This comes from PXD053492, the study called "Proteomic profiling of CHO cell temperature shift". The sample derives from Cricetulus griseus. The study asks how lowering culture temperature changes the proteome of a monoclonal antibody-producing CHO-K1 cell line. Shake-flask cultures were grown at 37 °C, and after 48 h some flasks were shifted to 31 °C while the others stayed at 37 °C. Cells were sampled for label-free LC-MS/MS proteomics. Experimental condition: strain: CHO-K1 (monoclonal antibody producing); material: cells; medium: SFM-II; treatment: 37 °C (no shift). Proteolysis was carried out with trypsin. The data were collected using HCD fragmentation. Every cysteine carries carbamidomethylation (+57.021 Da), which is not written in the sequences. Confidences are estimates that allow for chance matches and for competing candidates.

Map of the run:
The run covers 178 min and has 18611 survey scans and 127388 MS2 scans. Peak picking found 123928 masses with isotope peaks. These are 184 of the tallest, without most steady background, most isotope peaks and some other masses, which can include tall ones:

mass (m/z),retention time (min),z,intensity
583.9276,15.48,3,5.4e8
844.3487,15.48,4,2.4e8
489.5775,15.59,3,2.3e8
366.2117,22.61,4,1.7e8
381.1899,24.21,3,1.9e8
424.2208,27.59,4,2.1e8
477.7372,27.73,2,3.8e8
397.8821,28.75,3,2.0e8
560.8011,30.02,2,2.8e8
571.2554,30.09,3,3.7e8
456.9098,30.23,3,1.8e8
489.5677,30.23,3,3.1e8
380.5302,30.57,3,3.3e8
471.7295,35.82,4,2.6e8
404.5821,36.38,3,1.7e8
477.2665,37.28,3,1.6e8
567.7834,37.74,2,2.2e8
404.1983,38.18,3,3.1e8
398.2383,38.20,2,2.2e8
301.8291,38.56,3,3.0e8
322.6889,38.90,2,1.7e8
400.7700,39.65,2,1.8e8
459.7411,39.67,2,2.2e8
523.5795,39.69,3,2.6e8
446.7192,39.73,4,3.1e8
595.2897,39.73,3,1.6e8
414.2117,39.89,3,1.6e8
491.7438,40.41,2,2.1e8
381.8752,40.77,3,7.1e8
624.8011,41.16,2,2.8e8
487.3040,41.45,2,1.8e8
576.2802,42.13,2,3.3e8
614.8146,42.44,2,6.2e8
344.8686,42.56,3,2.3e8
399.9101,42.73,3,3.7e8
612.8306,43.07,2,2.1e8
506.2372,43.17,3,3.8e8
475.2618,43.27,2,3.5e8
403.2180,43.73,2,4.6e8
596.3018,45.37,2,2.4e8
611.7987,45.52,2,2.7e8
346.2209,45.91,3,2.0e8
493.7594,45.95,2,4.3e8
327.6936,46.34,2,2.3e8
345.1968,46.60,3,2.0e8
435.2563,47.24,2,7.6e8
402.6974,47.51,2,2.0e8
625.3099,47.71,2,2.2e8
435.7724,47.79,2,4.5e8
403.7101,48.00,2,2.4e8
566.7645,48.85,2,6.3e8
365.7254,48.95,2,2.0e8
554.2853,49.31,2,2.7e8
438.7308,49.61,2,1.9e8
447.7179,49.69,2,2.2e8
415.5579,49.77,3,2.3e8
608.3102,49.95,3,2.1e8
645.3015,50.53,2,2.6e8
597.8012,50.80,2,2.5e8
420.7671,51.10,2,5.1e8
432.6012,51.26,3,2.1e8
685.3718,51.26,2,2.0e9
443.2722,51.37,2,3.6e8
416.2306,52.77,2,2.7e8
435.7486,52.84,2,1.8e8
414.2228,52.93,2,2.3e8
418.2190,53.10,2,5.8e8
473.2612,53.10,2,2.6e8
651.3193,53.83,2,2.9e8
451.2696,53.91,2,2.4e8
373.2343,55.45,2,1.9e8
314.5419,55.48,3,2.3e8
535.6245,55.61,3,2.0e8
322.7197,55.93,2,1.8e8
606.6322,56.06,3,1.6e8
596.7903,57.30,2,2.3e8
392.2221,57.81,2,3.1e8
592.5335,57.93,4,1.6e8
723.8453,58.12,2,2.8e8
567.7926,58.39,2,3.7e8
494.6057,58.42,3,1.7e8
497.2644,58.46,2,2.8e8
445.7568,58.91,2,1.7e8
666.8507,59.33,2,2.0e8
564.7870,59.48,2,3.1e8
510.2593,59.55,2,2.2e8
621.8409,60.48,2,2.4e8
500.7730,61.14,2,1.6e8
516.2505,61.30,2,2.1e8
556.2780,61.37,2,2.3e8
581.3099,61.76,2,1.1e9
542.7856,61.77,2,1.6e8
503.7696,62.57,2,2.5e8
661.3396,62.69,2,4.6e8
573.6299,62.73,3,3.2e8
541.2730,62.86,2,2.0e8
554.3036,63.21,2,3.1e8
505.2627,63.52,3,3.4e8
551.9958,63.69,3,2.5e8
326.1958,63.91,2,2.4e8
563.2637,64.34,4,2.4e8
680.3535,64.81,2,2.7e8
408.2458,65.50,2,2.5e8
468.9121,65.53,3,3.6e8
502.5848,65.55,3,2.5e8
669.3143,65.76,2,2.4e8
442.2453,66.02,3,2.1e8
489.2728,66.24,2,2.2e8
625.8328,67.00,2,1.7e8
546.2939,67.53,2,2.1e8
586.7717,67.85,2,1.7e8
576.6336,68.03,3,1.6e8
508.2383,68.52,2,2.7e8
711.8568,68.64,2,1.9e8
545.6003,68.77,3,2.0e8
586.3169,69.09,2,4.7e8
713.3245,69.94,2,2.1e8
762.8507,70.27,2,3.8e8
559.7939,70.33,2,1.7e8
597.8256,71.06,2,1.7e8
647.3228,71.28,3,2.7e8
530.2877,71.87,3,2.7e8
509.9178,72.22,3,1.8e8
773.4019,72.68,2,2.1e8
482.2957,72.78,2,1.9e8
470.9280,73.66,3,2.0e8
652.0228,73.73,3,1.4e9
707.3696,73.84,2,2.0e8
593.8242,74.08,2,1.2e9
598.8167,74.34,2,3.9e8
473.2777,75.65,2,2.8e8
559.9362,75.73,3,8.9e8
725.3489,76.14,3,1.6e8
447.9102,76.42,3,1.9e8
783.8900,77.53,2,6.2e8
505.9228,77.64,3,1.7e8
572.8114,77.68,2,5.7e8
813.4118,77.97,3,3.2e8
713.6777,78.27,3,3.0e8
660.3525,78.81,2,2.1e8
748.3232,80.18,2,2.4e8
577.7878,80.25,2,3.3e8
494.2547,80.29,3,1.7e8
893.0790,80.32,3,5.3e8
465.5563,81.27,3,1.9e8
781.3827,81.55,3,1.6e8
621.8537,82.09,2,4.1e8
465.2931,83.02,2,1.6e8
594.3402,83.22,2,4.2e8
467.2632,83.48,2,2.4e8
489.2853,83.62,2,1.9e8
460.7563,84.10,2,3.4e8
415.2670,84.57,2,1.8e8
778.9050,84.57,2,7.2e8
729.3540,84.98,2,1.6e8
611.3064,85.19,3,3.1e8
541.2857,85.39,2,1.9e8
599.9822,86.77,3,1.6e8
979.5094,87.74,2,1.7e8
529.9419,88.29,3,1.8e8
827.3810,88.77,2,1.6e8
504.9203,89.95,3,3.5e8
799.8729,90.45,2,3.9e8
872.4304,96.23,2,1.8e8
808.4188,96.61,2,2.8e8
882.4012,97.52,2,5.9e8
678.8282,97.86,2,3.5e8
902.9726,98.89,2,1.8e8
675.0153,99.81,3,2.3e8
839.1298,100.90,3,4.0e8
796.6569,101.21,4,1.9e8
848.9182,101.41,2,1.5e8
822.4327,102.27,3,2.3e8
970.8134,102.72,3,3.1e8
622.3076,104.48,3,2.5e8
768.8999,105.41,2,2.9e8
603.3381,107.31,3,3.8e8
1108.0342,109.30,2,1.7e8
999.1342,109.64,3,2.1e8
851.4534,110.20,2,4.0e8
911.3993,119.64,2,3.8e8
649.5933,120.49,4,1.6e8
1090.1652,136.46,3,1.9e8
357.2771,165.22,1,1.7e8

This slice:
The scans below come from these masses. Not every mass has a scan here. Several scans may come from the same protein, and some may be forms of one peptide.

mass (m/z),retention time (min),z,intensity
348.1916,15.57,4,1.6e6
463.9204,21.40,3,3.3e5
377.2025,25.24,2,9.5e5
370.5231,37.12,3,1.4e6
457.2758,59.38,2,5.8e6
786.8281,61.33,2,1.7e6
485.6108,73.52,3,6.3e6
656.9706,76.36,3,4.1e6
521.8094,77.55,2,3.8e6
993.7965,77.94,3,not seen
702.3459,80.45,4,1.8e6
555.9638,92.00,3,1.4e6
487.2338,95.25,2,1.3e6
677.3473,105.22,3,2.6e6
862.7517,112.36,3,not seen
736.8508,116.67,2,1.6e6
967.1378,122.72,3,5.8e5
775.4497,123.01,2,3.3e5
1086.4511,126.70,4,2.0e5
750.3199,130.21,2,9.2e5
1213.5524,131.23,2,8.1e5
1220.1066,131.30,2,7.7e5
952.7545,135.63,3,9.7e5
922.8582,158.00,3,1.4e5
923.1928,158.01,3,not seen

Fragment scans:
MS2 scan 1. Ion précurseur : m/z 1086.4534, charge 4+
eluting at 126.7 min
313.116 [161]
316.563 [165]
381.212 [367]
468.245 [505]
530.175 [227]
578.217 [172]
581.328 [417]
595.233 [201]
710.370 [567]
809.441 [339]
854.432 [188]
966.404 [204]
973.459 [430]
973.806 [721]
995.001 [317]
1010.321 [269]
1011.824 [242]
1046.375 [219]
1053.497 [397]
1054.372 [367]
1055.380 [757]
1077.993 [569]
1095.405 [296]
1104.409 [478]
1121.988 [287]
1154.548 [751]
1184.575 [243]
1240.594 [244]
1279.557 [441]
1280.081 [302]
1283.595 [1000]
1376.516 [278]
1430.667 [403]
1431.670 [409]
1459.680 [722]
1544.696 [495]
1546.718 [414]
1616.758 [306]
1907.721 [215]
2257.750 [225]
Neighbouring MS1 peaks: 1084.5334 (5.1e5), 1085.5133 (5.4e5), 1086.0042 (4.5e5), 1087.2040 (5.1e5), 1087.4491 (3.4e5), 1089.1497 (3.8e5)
Labelled peaks: 381.212 [y3 +YAK], 468.245 [y4 +S], 581.328 [y5 +L], 710.370 [y6 +E], 809.441 [y7 +V], 1053.497 [y9 +DE], 1154.548 [y10 +T], 1283.595 [y11 +E], 1430.667 [y12 +F], 1544.696 [y13 +N], 1010.321 [b8], 1054.372 [b17(2+)], 1095.405 [b18-NH3(2+)], 1431.670 [y12 13C]
Proposed sequence: TCNCETEDYGEKFDENDVITCFANFETDEVELSYAK
Confidence: 90%
Protein: Heterogeneous nuclear ribonucleoprotein U (Hnrnpu, A0A8C2MT42)

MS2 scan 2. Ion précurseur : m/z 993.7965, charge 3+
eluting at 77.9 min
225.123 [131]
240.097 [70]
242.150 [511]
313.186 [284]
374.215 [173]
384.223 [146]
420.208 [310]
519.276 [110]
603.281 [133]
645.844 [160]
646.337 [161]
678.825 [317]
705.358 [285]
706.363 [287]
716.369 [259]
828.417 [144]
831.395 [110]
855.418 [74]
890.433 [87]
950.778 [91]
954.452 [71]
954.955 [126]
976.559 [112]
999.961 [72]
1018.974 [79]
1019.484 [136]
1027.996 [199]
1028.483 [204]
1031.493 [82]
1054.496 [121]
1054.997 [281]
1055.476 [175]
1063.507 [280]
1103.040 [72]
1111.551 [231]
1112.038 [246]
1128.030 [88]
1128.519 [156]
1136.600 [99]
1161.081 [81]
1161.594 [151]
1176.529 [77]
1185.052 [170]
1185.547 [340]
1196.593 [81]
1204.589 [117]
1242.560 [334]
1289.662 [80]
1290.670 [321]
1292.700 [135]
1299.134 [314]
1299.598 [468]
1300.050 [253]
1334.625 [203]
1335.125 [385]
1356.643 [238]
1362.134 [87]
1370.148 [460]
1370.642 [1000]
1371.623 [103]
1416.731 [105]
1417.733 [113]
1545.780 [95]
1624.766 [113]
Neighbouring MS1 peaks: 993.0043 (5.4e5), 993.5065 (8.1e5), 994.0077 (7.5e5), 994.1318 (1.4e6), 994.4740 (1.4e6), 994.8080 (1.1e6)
Labelled peaks: nothing assigned
Proposed sequence: no confident match

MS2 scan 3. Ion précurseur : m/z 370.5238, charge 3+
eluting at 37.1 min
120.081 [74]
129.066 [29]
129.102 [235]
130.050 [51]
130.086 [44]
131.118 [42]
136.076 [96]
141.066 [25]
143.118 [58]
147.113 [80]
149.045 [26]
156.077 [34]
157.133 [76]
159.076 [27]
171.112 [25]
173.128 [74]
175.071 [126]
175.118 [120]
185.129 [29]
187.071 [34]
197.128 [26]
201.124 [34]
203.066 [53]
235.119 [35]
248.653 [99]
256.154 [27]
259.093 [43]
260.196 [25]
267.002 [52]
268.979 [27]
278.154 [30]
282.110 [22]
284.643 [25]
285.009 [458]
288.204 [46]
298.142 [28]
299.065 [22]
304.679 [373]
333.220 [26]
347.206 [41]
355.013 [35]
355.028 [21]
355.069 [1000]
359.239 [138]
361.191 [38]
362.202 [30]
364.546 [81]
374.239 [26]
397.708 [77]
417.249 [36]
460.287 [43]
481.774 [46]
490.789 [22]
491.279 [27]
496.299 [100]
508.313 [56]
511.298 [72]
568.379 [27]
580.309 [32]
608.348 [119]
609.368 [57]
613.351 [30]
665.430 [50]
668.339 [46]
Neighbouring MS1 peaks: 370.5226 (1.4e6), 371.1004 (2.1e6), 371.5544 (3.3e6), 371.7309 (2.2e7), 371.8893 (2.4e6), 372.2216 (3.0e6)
Labelled peaks: 147.113 [y1 +K], 260.196 [y2 +L], 374.239 [y3 +N], 511.298 [y4 +H], 256.154 [y4(2+)], 608.348 [y5 +P], 304.679 [y5(2+)], 397.708 [y7(2+) +AD], 203.066 [b2 +DS], 129.102 [y1-H2O], 130.086 [y1-NH3], 298.142 [b3-H2O], 175.071 [a2]
Proposed sequence: DSIADPHNLK
Confidence: 99%
Protein: Oxaloacetate tautomerase FAHD2A, mitochondrial (I79_003478, G3H030)

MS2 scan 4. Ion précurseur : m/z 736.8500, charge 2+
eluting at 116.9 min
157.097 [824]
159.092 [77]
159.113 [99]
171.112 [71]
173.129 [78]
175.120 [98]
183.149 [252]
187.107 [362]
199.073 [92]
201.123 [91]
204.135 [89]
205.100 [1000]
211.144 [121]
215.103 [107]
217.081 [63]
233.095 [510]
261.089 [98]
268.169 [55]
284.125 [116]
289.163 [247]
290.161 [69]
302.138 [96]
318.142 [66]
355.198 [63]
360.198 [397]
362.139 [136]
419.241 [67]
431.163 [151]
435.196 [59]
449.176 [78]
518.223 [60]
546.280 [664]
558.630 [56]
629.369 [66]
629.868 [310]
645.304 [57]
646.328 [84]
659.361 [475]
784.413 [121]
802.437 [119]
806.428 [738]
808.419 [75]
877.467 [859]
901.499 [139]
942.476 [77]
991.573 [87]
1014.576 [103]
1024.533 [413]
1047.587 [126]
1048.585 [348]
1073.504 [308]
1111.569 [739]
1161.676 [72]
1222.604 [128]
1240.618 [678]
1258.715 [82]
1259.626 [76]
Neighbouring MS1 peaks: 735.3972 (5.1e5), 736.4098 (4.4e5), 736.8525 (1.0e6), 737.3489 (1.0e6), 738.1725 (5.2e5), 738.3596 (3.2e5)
Labelled peaks: 175.120 [y1 +R], 289.163 [y3 +GG], 360.198 [y4 +A], 546.280 [y5 +W], 659.361 [y6 +L], 806.428 [y7 +F], 877.467 [y8 +A], 1024.533 [y9 +F], 1111.569 [y10 +S], 1240.618 [y11 +E], 233.095 [b2 +TM], 362.139 [b3 +E], 449.176 [b4 +S], 1222.604 [y11-H2O], 431.163 [b4-H2O], 205.100 [a2], 199.073 [internal ES-H2O], 217.081 [internal ES], 261.089 [internal ME], 159.092 [imm. W]
Proposed sequence: TMESFAFLWAGGR
Confidence: 99%
Protein: Heterogeneous nuclear ribonucleoprotein U (Hnrnpu, A0A8C2MT42)

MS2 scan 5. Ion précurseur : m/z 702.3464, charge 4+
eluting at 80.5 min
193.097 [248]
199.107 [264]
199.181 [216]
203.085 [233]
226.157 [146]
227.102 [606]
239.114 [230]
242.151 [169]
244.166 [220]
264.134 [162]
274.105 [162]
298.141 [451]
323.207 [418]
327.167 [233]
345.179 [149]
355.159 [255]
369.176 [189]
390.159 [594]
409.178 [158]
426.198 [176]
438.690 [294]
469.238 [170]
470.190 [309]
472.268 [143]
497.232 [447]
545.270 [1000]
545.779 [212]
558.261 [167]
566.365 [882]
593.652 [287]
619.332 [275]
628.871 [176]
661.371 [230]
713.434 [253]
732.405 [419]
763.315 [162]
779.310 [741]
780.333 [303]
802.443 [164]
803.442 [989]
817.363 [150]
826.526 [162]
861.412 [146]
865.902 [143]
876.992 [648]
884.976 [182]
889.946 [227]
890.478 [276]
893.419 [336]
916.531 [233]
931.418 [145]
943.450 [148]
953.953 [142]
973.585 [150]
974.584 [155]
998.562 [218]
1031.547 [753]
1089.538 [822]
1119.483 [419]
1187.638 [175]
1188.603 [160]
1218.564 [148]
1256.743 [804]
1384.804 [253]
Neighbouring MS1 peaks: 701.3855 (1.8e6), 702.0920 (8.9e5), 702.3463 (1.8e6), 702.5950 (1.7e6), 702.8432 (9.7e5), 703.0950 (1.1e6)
Labelled peaks: nothing assigned
Proposed sequence: unassigned

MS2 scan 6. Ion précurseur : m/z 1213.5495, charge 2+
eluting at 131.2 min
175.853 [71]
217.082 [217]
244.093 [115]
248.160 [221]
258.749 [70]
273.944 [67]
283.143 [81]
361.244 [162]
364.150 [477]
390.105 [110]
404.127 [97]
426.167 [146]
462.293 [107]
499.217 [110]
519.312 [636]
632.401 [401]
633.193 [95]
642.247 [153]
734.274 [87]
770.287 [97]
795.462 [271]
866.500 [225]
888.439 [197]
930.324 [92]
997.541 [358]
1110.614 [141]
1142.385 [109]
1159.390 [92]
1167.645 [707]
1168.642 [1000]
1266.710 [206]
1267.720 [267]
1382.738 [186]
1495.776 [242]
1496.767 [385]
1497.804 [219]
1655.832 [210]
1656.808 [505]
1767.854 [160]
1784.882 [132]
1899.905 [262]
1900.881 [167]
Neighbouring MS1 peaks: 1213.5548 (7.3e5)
Labelled peaks: 248.160 [y2 +TK], 361.244 [y3 +I], 462.293 [y4 +T], 519.312 [y5 +G], 632.401 [y6 +L], 795.462 [y7 +Y], 866.500 [y8 +A], 997.541 [y9 +M], 1110.614 [y10 +L], 1167.645 [y11 +G], 1266.710 [y12 +V], 1496.767 [y14 +N[Deamidated]D], 1656.808 [y15 +C], 1784.882 [y16 +Q], 1899.905 [y17 +D], 217.082 [b2 +TD], 364.150 [b3 +F], 642.247 [b5 +YD], 770.287 [b6 +Q], 930.324 [b7 +C], 1767.854 [y16-NH3], 1142.385 [b9-H2O], 244.093 [internal DQ], 404.127 [internal DQC], 426.167 [internal DFY], 1168.642 [y11 13C], 1267.720 [y12 13C]
Proposed sequence: TDFYDQCN[Deamidated]DVGLMAYLGTITK
Confidence: 65%
Next best: TDFYDQCNDVGLMAYLGTITK as its M+1 isotope (prob. 20%)
The 1 Da shift has two readings: isotope or deamidation.
Protein: COP9 signalosome complex subunit 6 (Cops6, G3I5F0)

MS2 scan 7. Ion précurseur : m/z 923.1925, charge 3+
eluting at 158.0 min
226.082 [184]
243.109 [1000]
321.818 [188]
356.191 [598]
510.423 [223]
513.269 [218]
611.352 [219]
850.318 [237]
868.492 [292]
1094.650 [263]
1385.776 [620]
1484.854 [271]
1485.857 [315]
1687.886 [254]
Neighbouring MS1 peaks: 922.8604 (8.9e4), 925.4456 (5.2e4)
Labelled peaks: 611.352 [y5], 868.492 [y8 +SGI], 1094.650 [y10 +LL], 1385.776 [y13 +GYA], 1484.854 [y14 +V], 243.109 [b2 +NQ], 356.191 [b3 +I], 226.082 [b2-NH3], 1485.857 [y14 13C]
Proposed sequence: NQILSVLAGLAAMVGYALLSGIVSIHR as its M+1 isotope
Confidence: 90%
Protein: Metaxin-1 (Mtx1, A0A9J7J7U0)

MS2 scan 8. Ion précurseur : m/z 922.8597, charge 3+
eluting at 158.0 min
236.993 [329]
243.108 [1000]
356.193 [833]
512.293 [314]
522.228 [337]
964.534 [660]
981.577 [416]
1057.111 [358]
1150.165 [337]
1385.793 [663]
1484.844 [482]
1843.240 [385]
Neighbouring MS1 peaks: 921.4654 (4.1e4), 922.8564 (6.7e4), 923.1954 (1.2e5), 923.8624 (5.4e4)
Labelled peaks: 512.293 [y4], 981.577 [y9], 1385.793 [y13], 1484.844 [y14 +V], 964.534 [y19(2+)], 243.108 [b2 +NQ], 356.193 [b3 +I]
Proposed sequence: NQILSVLAGLAAMVGYALLSGIVSIHR
Confidence: 90%
Protein: Metaxin-1 (Mtx1, A0A9J7J7U0)

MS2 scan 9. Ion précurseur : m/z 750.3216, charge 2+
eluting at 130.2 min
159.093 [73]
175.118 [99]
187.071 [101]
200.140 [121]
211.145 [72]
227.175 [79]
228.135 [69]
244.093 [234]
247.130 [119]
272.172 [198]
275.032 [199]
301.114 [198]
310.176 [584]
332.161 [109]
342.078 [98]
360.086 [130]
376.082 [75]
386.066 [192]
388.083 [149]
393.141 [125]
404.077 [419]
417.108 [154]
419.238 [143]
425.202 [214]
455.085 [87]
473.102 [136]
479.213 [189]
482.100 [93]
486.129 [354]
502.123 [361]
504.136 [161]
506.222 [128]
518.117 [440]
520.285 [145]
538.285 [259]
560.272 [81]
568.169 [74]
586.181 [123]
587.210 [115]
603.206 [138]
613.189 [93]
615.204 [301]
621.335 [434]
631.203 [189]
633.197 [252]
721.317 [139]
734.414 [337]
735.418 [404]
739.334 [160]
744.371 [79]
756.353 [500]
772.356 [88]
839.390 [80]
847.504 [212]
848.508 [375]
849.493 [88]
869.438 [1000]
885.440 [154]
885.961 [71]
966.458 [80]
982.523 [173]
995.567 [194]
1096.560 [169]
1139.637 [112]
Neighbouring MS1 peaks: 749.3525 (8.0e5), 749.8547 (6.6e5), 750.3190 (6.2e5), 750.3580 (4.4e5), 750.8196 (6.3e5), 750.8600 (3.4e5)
Labelled peaks: nothing assigned
Proposed sequence: unknown

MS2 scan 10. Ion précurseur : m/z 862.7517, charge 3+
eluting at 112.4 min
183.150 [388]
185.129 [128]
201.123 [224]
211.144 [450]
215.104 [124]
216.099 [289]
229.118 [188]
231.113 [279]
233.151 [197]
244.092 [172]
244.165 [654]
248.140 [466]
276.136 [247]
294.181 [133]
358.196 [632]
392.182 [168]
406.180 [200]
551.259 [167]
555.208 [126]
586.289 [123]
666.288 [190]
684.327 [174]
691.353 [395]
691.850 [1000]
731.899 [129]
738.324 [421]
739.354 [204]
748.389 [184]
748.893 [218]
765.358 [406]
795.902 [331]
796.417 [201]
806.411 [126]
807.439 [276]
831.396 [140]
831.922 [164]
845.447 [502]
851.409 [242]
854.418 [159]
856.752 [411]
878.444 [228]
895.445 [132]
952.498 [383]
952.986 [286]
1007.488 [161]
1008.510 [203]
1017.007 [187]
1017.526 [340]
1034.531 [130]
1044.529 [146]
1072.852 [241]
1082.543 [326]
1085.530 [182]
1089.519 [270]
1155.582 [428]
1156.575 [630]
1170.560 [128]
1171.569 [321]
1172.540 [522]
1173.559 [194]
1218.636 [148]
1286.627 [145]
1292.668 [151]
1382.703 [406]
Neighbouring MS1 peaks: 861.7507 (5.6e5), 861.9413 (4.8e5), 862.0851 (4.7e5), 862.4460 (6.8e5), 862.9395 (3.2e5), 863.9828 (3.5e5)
Labelled peaks: 244.165 [y2 +PK], 684.327 [y6], 831.396 [y7 +F], 1155.582 [y10 +PNL], 739.354 [y13(2+) +ANH], 795.902 [y14(2+) +L], 845.447 [y15(2+) +V], 952.498 [y17(2+) +DV], 1017.007 [y18(2+) +E], 1082.543 [y19(2+) +M], 276.136 [b2 +QF], 878.444 [b15(2+)], 1008.510 [y18-NH3(2+)], 406.180 [b3-NH3], 248.140 [a2], 856.752 [prec-H2O(3+)]
Proposed sequence: QFFMEDVVLANHPNLFNPDNPK
Confidence: 99%
Protein: Double-strand break repair protein (Mre11, G3HSN6)

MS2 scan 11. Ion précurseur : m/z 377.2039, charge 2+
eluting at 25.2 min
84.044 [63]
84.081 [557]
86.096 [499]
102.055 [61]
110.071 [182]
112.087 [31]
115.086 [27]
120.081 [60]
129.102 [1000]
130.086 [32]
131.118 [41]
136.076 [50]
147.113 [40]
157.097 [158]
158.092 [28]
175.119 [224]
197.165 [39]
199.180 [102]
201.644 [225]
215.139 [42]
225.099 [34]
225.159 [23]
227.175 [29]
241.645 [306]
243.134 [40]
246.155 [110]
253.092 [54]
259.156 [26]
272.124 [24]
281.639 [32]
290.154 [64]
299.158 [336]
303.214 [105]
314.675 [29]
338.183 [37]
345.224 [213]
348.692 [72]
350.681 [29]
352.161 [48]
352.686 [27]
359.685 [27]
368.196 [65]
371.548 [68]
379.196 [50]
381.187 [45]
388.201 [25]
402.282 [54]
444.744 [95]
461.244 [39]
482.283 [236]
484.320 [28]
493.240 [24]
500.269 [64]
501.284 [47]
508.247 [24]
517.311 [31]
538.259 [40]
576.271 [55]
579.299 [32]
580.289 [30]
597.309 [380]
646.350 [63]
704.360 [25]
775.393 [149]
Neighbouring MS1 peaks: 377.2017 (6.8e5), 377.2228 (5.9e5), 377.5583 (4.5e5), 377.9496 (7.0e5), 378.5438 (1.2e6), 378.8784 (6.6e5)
Labelled peaks: 175.119 [y1 +R], 246.155 [y2 +A], 345.224 [y3 +V], 482.283 [y4 +H], 241.645 [y4(2+)], 597.309 [y5 +D], 299.158 [y5(2+)], 348.692 [y6(2+) +V], 157.097 [b2 +GV], 272.124 [b3 +D], 508.247 [b5 +HV], 158.092 [y1-NH3], 290.154 [y5-H2O(2+)], 129.102 [a2], 368.196 [prec-H2O(2+)], 225.099 [internal DH-CO], 253.092 [internal DH], 352.161 [internal VDH], 110.071 [imm. H], 112.087 [imm. R-NH3]
Proposed sequence: GVDHVAR
Confidence: 99%
Protein: COP9 signalosome complex subunit 6 (Cops6, G3I5F0)

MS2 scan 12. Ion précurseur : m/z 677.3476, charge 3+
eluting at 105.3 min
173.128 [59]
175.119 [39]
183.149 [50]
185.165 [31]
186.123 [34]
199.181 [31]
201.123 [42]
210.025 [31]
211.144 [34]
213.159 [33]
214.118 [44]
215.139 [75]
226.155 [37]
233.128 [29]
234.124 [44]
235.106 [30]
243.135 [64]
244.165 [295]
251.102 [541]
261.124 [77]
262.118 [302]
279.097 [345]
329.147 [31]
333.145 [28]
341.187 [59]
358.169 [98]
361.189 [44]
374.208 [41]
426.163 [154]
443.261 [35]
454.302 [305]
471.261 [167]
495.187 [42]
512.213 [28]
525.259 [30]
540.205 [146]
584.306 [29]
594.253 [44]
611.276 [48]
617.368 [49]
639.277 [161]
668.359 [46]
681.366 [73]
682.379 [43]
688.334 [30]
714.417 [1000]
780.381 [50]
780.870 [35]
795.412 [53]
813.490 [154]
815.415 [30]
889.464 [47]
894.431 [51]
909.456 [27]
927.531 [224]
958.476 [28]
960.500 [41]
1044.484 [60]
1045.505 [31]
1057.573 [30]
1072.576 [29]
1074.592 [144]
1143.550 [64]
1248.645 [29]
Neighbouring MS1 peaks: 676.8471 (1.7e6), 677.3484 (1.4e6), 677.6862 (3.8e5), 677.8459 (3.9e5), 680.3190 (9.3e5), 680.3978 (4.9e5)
Labelled peaks: 175.119 [y1 +R], 681.366 [y6], 341.187 [y6(2+)], 795.412 [y7 +N], 201.123 [b2 +SL], 173.128 [a2]
Proposed sequence: SLPAGDALYLSFNPPQPSR
Confidence: 60%
Protein: Rho guanine nucleotide exchange factor 2 (Arhgef2, G3HGA3), if the peptide is right
Another precursor seems to contribute: DYFNVPYPLPK, 2+, precursor 676.85. Ions: 244.165 [y2], 279.097 [b2], 426.163 [b3], 454.302 [y4], 540.205 [b4], 617.368 [y5], 639.277 [b5], 714.417 [y6], 813.490 [y7], 927.531 [y8], 1074.592 [y9]

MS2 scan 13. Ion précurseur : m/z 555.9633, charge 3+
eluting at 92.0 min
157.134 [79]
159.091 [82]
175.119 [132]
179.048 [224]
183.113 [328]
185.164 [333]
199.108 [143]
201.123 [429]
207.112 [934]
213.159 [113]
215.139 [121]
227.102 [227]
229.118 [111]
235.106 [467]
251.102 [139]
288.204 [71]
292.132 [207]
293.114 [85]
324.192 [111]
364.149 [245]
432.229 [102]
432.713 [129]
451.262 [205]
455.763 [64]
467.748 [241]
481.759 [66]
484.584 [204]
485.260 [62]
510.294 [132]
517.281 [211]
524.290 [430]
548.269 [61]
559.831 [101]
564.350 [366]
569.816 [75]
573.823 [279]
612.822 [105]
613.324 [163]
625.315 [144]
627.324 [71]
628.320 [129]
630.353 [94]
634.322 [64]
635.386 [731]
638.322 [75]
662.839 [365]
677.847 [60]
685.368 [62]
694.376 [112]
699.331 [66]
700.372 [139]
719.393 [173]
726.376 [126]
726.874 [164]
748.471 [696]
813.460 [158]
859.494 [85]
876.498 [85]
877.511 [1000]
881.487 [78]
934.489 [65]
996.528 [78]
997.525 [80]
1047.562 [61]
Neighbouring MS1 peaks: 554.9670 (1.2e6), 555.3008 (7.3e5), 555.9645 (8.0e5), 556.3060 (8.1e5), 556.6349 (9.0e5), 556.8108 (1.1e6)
Labelled peaks: 179.048 [y1 +C], 292.132 [y2 +L], 625.315 [y5 +PHV], 627.324 [y10(2+)], 662.839 [y11(2+) +A], 719.393 [y12(2+) +L], 229.118 [b2 +EV], 569.816 [b10(2+)], 324.192 [b3-H2O], 876.498 [b8-H2O], 201.123 [a2]
Proposed sequence: EVLADRPLFPHVLC
Confidence: 99%
Protein: Heterogeneous nuclear ribonucleoprotein U (Hnrnpu, A0A8C2MT42)

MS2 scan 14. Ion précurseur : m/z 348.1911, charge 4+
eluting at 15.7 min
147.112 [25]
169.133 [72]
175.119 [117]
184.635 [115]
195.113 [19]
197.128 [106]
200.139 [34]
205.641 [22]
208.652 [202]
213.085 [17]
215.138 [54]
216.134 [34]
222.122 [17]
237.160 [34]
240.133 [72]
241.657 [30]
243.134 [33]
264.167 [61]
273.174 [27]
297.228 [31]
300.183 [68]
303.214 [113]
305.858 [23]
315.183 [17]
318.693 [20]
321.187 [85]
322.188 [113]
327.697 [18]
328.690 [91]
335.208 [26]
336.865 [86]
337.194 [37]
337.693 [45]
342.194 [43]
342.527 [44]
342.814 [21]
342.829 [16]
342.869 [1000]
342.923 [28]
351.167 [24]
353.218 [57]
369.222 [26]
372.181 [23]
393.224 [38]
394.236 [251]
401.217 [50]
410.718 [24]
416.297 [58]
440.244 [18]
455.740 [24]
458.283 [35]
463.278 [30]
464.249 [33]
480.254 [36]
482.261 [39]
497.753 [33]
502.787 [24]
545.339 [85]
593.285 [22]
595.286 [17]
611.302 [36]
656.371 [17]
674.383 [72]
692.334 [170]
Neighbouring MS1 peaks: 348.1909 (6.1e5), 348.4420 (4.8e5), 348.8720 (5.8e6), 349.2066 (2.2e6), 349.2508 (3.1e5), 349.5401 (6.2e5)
Labelled peaks: 175.119 [y1 +R], 322.188 [y2 +F], 393.224 [y3 +A], 480.254 [y4 +S], 595.286 [y5 +D], 692.334 [y6 +P], 410.718 [y7(2+) +K], 497.753 [y9(2+) +SS], 440.244 [y12(3+) +KPV], 200.139 [b2 +AK]
Proposed sequence: AKPVSSKPDSAFR
Confidence: 90%
Protein: long-chain-fatty-acid--CoA ligase (Acsl3, A0A8C2QMJ9)

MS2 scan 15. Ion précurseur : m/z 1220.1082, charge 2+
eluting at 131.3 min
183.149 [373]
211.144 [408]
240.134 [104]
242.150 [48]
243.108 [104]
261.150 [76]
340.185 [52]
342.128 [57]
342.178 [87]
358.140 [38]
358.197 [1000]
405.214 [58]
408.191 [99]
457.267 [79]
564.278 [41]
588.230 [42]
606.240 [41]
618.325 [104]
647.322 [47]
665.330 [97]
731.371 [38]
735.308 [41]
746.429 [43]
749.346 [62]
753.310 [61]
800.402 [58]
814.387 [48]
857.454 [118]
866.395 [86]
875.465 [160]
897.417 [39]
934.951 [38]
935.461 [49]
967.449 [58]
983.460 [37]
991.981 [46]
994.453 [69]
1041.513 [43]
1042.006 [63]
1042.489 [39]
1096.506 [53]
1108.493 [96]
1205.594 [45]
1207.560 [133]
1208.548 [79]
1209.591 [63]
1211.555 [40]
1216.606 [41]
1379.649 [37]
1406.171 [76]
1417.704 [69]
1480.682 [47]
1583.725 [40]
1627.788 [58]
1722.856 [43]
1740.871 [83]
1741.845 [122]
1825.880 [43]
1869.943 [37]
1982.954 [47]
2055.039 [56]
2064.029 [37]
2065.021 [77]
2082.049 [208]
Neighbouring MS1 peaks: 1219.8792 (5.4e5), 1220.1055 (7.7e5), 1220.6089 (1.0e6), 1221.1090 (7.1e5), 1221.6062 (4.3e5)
Labelled peaks: 358.197 [y3 +PLE], 457.267 [y4 +V], 665.330 [b5], 875.465 [b7 +PI], 1216.606 [b10 +PED], 1379.649 [b11 +Y], 1480.682 [b12 +T], 1627.788 [b13 +F], 814.387 [b13(2+)], 1740.871 [b14 +I], 934.951 [b15(2+) +Q], 1982.954 [b16 +N], 991.981 [b16(2+)], 2082.049 [b17 +V], 1041.513 [b17(2+)], 340.185 [y3-H2O], 240.134 [b2-H2O], 647.322 [b5-H2O], 857.454 [b7-H2O], 1722.856 [b14-H2O], 983.460 [b16-NH3(2+)], 2064.029 [b17-H2O], 2065.021 [b17-NH3], 183.149 [internal PI-CO], 211.144 [internal PI], 242.150 [internal IQ], 243.108 [internal QN], 342.128 [internal PED], 342.178 [internal QNV], 408.191 [internal PYF], 606.240 [internal PEDYT], 618.325 [internal PYFPI], 753.310 [internal PEDYTF], 935.461 [b15(2+) 13C], 1042.006 [b17(2+) 13C]
Proposed sequence: EKPYFPIPEDYTFIQNVPLE
Confidence: 99%
Protein: Heterogeneous nuclear ribonucleoprotein U (Hnrnpu, A0A8C2MT42)

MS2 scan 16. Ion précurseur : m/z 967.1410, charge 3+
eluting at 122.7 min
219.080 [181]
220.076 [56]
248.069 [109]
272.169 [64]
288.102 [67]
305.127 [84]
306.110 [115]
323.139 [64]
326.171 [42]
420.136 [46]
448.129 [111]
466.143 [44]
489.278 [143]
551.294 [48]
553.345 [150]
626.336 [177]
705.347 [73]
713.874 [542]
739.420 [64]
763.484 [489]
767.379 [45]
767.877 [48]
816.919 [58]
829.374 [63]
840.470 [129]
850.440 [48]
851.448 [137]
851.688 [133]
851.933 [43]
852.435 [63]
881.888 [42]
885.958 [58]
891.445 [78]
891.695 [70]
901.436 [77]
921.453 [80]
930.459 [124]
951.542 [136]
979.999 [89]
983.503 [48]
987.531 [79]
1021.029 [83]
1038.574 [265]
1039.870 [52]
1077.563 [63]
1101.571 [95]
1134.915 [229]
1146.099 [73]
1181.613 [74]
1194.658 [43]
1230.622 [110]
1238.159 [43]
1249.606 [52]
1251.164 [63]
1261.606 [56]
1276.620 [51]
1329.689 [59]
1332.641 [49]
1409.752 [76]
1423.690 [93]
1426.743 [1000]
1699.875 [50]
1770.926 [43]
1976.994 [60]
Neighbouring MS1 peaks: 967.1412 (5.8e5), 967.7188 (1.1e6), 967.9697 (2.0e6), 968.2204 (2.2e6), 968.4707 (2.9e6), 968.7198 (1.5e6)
Labelled peaks: 272.169 [y2 +PR], 553.345 [y5 +PAL], 763.484 [y7 +PL], 951.542 [y9 +GM], 1038.574 [y10 +S], 1194.658 [y12 +GV], 1261.606 [b11], 1332.641 [b12 +A], 881.888 [b16(2+)]
Proposed sequence: VGLFAEMTHFQAEEDGVSGMPLPALPR
Confidence: 90%
Protein: Rho guanine nucleotide exchange factor 2 (Arhgef2, G3HGA3)
Another precursor seems to contribute: SMSCPSTGLEEDVLAHIGNVASSVPVENFTIHGGLSR, 4+, precursor 967.72. Ions: 219.080 [b2], 306.110 [b3], 466.143 [b4], 489.278 [y5], 626.336 [y6], 739.420 [y7], 840.470 [y8], 987.531 [y9], 1101.571 [y10], 1230.622 [y11], 1329.689 [y12], 1426.743 [y13], 1699.875 [y16]

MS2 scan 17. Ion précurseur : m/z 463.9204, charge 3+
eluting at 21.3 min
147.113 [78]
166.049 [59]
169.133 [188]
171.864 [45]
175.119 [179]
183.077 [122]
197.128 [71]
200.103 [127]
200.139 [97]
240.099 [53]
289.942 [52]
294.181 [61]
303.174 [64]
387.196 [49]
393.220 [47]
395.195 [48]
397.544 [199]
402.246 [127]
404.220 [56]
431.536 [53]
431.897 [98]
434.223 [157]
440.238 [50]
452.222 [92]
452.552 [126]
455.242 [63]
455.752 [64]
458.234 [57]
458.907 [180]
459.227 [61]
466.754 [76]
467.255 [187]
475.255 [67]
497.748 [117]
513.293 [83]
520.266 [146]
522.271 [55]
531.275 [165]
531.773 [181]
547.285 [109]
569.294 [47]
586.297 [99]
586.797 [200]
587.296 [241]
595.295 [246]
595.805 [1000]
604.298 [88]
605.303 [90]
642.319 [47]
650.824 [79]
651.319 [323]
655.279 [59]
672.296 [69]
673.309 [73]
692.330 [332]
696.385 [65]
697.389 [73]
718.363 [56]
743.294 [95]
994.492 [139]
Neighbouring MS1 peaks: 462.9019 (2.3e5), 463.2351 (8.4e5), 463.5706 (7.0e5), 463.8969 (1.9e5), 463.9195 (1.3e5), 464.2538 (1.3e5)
Same neutral mass as scan 14, at another charge, but 6 min later. Recurring here: that scan's b2, y1, y3, y6, y9(2+) and y12(3+).
Labelled peaks: 175.119 [y1 +R], 393.220 [y3 +AF], 692.330 [y6 +PDS], 994.492 [y9 +SSK], 497.748 [y9(2+)], 547.285 [y10(2+) +V], 595.805 [y11(2+) +P], 397.544 [y11(3+)], 440.238 [y12(3+) +K], 200.139 [b2 +AK], 455.752 [b9(2+)], 586.797 [y11-H2O(2+)], 587.296 [y11-NH3(2+)]
Proposed sequence: AKPVSSKPDSAFR
Confidence: 99%
Protein: long-chain-fatty-acid--CoA ligase (Acsl3, A0A8C2QMJ9)

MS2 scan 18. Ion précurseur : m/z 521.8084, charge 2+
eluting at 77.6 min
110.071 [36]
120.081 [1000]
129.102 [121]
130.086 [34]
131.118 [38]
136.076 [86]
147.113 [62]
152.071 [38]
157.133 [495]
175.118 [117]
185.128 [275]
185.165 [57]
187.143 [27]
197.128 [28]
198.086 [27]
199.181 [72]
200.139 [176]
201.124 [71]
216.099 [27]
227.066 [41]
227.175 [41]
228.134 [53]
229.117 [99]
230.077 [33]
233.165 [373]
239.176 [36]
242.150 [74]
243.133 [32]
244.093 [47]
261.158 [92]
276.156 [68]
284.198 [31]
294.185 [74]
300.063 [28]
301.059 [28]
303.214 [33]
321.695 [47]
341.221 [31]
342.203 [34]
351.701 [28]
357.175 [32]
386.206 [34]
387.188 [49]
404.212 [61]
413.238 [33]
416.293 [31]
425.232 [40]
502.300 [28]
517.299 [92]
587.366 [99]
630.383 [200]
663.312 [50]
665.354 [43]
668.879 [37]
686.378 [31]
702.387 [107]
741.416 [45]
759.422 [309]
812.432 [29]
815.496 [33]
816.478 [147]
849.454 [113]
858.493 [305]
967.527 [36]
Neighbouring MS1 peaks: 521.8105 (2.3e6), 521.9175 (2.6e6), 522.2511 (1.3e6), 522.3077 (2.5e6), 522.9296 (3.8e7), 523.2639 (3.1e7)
Labelled peaks: 147.113 [y1 +K], 276.156 [y2 +E], 404.212 [y3 +Q], 517.299 [y4 +L], 630.383 [y5 +L], 759.422 [y6 +E], 858.493 [y7 +V], 185.128 [b2 +AL], 284.198 [b3 +V], 413.238 [b4 +E], 129.102 [y1-H2O], 130.086 [y1-NH3], 386.206 [y3-H2O], 387.188 [y3-NH3], 741.416 [y6-H2O], 157.133 [a2], 342.203 [internal LVE]
Proposed sequence: ALVELLQEK
Confidence: 99%
Protein: Rho guanine nucleotide exchange factor 2 (Arhgef2, G3HGA3)

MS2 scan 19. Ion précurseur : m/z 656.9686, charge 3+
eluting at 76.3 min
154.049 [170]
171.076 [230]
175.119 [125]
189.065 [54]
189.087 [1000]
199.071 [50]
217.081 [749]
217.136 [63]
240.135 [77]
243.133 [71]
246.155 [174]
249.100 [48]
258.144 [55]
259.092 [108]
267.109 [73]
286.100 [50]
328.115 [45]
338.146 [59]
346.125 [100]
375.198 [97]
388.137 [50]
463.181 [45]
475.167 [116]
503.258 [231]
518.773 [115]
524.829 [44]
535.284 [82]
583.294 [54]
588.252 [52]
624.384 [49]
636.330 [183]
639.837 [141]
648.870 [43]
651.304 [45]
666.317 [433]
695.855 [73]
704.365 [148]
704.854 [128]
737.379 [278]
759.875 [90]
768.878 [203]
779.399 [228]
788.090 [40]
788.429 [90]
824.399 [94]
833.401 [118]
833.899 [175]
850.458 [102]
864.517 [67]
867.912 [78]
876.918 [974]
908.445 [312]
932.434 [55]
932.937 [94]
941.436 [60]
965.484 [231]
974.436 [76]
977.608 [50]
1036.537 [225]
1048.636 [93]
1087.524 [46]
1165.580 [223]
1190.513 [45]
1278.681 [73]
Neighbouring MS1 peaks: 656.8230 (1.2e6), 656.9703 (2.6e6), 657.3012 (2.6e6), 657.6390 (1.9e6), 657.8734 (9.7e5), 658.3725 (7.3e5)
Labelled peaks: 175.119 [y1 +R], 246.155 [y2 +A], 375.198 [y3 +E], 503.258 [y4 +Q], 666.317 [y5 +Y], 779.399 [y6 +L], 908.445 [y7 +E], 1036.537 [y8 +K], 518.773 [y8(2+)], 1165.580 [y9 +E], 583.294 [y9(2+)], 639.837 [y10(2+) +L], 704.365 [y11(2+) +E], 768.878 [y12(2+) +E], 833.401 [y13(2+) +E], 876.918 [y14(2+) +S], 941.436 [y15(2+) +E], 217.081 [b2 +SE], 1190.513 [b10], 759.875 [y12-H2O(2+)], 824.399 [y13-H2O(2+)], 867.912 [y14-H2O(2+)], 932.434 [y15-H2O(2+)], 199.071 [b2-H2O], 286.100 [b3-H2O], 189.087 [a2], 240.135 [internal EK-H2O], 243.133 [internal EL], 258.144 [internal EK], 259.092 [internal EE], 328.115 [internal ESE-H2O], 346.125 [internal ESE], 388.137 [internal EEE], 475.167 [internal ESEE], 833.899 [y13(2+) 13C], 932.937 [y15-H2O(2+) 13C]
Proposed sequence: SESEEELEKELYQEAR
Confidence: 99%
Protein: Metaxin-1 (Mtx1, A0A9J7J7U0)

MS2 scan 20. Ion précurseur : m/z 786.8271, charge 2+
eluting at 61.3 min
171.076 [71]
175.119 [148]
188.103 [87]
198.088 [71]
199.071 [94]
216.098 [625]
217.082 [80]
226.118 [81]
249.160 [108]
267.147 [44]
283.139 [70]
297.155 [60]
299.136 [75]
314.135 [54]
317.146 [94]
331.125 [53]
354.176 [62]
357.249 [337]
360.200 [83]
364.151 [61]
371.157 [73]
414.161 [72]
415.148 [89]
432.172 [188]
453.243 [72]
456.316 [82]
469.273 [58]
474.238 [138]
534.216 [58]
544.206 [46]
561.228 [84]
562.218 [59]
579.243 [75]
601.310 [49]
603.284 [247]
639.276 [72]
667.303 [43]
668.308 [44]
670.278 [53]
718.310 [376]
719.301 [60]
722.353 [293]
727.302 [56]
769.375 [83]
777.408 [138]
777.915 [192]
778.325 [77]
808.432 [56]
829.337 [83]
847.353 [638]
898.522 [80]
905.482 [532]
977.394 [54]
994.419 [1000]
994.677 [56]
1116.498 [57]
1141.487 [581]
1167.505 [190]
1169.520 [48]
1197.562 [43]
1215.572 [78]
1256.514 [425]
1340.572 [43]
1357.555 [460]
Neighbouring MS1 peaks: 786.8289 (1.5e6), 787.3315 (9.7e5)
Labelled peaks: 175.119 [y1 +R], 360.200 [y3 +GQ], 474.238 [y4 +N], 603.284 [y5 +E], 718.310 [y6 +D], 847.353 [y7 +E], 994.419 [y8 +F], 1141.487 [y9 +F], 1256.514 [y10 +D], 1357.555 [y11 +T], 216.098 [b2 +TN], 317.146 [b3 +T], 432.172 [b4 +D], 579.243 [b5 +F], 829.337 [y7-H2O], 977.394 [y8-NH3], 670.278 [y11-H2O(2+)], 727.302 [y12-H2O(2+)], 198.088 [b2-H2O], 199.071 [b2-NH3], 299.136 [b3-H2O], 414.161 [b4-H2O], 415.148 [b4-NH3], 561.228 [b5-H2O], 562.218 [b5-NH3], 188.103 [a2], 217.082 [internal TD], 331.125 [internal NTD], 364.151 [internal TDF]
Proposed sequence: TNTDFFEDENGQR
Confidence: 99%
Protein: long-chain-fatty-acid--CoA ligase (Acsl3, A0A8C2QMJ9)

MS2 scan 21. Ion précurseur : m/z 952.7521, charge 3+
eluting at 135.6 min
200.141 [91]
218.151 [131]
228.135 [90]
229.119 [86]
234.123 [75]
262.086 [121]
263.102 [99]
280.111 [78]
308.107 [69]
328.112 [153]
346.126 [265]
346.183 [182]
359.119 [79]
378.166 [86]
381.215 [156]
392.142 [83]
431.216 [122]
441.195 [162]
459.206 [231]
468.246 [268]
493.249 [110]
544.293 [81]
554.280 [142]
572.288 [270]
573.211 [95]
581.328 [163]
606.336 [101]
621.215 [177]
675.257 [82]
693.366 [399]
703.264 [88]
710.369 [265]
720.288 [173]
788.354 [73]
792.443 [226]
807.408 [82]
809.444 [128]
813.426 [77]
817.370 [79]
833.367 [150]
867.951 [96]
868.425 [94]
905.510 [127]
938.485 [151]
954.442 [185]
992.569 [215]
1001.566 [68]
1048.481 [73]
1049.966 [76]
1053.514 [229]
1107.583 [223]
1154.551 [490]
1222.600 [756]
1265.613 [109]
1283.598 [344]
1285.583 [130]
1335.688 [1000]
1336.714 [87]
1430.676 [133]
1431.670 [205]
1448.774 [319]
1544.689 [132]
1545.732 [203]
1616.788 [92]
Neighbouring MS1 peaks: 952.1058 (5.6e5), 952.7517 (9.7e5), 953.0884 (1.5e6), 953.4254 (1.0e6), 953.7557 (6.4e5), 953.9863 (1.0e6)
Relative to scan 1, this peptide measures about 1486.55 Da lighter. The peaks in common include that scan's y5, y6, y7, y9, y10, y11, y12 and y13.
Labelled peaks: 218.151 [y2 +AK], 381.215 [y3 +Y], 468.246 [y4 +S], 581.328 [y5 +L], 710.369 [y6 +E], 809.444 [y7 +V], 938.485 [y8 +E], 1053.514 [y9 +D], 1154.551 [y10 +T], 1283.598 [y11 +E], 1430.676 [y12 +F], 1544.689 [y13 +N], 263.102 [b2 +FD], 392.142 [b3 +E], 621.215 [b5 +ND], 720.288 [b6 +V], 833.367 [b7 +I], 200.141 [y2-H2O], 1265.613 [y11-H2O], 703.264 [b6-NH3], 328.112 [internal ETD-H2O], 346.126 [internal ETD], 359.119 [internal DEN], 378.166 [internal FET], 1431.670 [y12 13C]
Proposed sequence: FDENDVITCFANFETDEVELSYAK
Confidence: 99%
Protein: Heterogeneous nuclear ribonucleoprotein U (Hnrnpu, A0A8C2MT42)

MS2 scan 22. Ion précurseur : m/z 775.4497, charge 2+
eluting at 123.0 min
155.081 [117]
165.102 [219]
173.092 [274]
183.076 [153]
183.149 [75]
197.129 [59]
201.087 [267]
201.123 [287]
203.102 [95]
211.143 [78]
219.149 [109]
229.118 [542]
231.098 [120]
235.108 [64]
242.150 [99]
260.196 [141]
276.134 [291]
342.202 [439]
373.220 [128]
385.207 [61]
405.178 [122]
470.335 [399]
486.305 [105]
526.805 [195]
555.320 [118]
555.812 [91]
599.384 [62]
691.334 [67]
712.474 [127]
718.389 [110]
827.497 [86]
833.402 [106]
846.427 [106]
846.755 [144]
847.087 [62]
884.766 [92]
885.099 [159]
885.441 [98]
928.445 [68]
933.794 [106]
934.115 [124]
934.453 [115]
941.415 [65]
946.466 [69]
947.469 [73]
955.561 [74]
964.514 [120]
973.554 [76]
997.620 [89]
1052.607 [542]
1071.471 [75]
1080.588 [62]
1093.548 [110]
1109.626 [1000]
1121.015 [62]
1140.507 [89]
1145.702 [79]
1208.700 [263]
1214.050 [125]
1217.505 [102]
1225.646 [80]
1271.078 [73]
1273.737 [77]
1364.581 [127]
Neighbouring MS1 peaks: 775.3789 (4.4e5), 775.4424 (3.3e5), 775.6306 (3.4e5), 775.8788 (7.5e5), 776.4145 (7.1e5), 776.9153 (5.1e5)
Labelled peaks: 373.220 [y3 +TPR], 486.305 [y4 +L], 599.384 [y5 +L], 712.474 [y6 +L], 827.497 [y7 +D], 955.561 [y9 +GA], 1052.607 [y10 +P], 526.805 [y10(2+)], 1109.626 [y11 +G], 555.320 [y11(2+)], 1208.700 [y12 +V], 229.118 [b2 +DL], 342.202 [b3 +L], 201.123 [a2], 155.081 [internal GP]
Proposed sequence: DLLVGPGADLLLTPR
Confidence: 99%
Protein: Rho guanine nucleotide exchange factor 2 (Arhgef2, G3HGA3)

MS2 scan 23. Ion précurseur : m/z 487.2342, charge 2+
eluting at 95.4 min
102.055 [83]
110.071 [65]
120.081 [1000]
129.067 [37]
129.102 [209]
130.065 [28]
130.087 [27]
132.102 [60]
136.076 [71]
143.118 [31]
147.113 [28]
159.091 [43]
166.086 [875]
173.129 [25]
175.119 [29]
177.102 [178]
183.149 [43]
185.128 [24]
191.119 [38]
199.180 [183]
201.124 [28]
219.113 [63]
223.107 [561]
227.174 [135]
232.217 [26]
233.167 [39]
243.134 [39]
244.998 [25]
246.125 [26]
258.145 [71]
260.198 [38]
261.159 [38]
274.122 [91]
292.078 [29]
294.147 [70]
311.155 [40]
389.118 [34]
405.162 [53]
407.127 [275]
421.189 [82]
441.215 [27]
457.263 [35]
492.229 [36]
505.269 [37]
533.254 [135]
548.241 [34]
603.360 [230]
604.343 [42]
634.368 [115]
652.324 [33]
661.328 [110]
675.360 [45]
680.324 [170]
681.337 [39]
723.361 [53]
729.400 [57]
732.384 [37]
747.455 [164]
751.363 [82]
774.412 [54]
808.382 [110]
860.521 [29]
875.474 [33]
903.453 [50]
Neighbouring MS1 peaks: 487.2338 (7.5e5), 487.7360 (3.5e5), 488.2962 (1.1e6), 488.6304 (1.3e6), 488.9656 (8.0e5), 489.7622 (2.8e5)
Labelled peaks: 166.086 [y1 +F], 223.107 [y2 +G], 294.147 [y3 +A], 441.215 [y4 +F], 533.254 [b4], 680.324 [b5 +F], 751.363 [b6 +A], 808.382 [b7 +G], 129.067 [internal AG], 191.119 [internal FA-CO], 219.113 [internal FA], 233.167 [internal LF-CO], 246.125 [internal CL-CO], 261.159 [internal LF], 274.122 [internal CL], 292.078 [internal MC], 405.162 [internal MCL], 421.189 [internal CLF], 492.229 [internal CLFA], 120.081 [imm. F]
Proposed sequence: KMCLFAGF
Confidence: 90%
Protein: Heterogeneous nuclear ribonucleoprotein U (Hnrnpu, A0A8C2MT42)

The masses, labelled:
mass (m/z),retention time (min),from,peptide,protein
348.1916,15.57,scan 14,AKPVSSKPDSAFR,Acsl3
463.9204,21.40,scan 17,AKPVSSKPDSAFR,Acsl3
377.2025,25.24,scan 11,GVDHVAR,Cops6
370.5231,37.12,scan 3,DSIADPHNLK,"Oxaloacetate tautomerase FAHD2A, mitochondrial (G3H030)"
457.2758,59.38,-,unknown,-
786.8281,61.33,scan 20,TNTDFFEDENGQR,Acsl3
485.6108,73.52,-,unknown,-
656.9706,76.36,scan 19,SESEEELEKELYQEAR,Mtx1
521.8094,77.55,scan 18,ALVELLQEK,Arhgef2
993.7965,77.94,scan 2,unknown,-
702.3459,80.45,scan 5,unknown,-
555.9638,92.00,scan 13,EVLADRPLFPHVLC,Hnrnpu
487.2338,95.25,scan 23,KMCLFAGF,Hnrnpu
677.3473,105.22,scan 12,SLPAGDALYLSFNPPQPSR (uncertain),"Arhgef2, if the peptide is right"
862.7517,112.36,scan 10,QFFMEDVVLANHPNLFNPDNPK,Mre11
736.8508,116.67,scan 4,TMESFAFLWAGGR,Hnrnpu
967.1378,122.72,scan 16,VGLFAEMTHFQAEEDGVSGMPLPALPR,Arhgef2
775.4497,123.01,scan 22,DLLVGPGADLLLTPR,Arhgef2
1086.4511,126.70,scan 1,TCNCETEDYGEKFDENDVITCFANFETDEVELSYAK,Hnrnpu
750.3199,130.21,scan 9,unknown,-
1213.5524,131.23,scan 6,TDFYDQCN[Deamidated]DVGLMAYLGTITK (uncertain),Cops6
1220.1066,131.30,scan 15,EKPYFPIPEDYTFIQNVPLE,Hnrnpu
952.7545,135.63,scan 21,FDENDVITCFANFETDEVELSYAK,Hnrnpu
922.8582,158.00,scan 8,NQILSVLAGLAAMVGYALLSGIVSIHR,Mtx1
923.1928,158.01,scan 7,NQILSVLAGLAAMVGYALLSGIVSIHR as its M+1 isotope,Mtx1

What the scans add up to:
- Scans 1, 4, 13, 15, 21 and 23: 6 peptides of Heterogeneous nuclear ribonucleoprotein U (Hnrnpu, A0A8C2MT42). These scans cover residues 303-315, 379-414, 428-441, 454-473 and 583-590 of its 815 residues.
- Scans 6 and 11: 2 peptides of COP9 signalosome complex subunit 6 (Cops6, G3I5F0). These scans cover residues 215-221 and 293-313 of its 343 residues.
- Scans 7, 8 and 19: 2 peptides of Metaxin-1 (Mtx1, A0A9J7J7U0). These scans cover residues 342-357 and 452-478 of its 499 residues.
- Scans 14, 17 and 20: 2 peptides of long-chain-fatty-acid--CoA ligase (Acsl3, A0A8C2QMJ9). These scans cover residues 57-69 and 546-558 of its 720 residues.
- Scans 16, 18 and 22: 3 peptides of Rho guanine nucleotide exchange factor 2 (Arhgef2, G3HGA3). These scans cover residues 649-684 and 713-727 of its 1031 residues. Scan 12 may belong here too.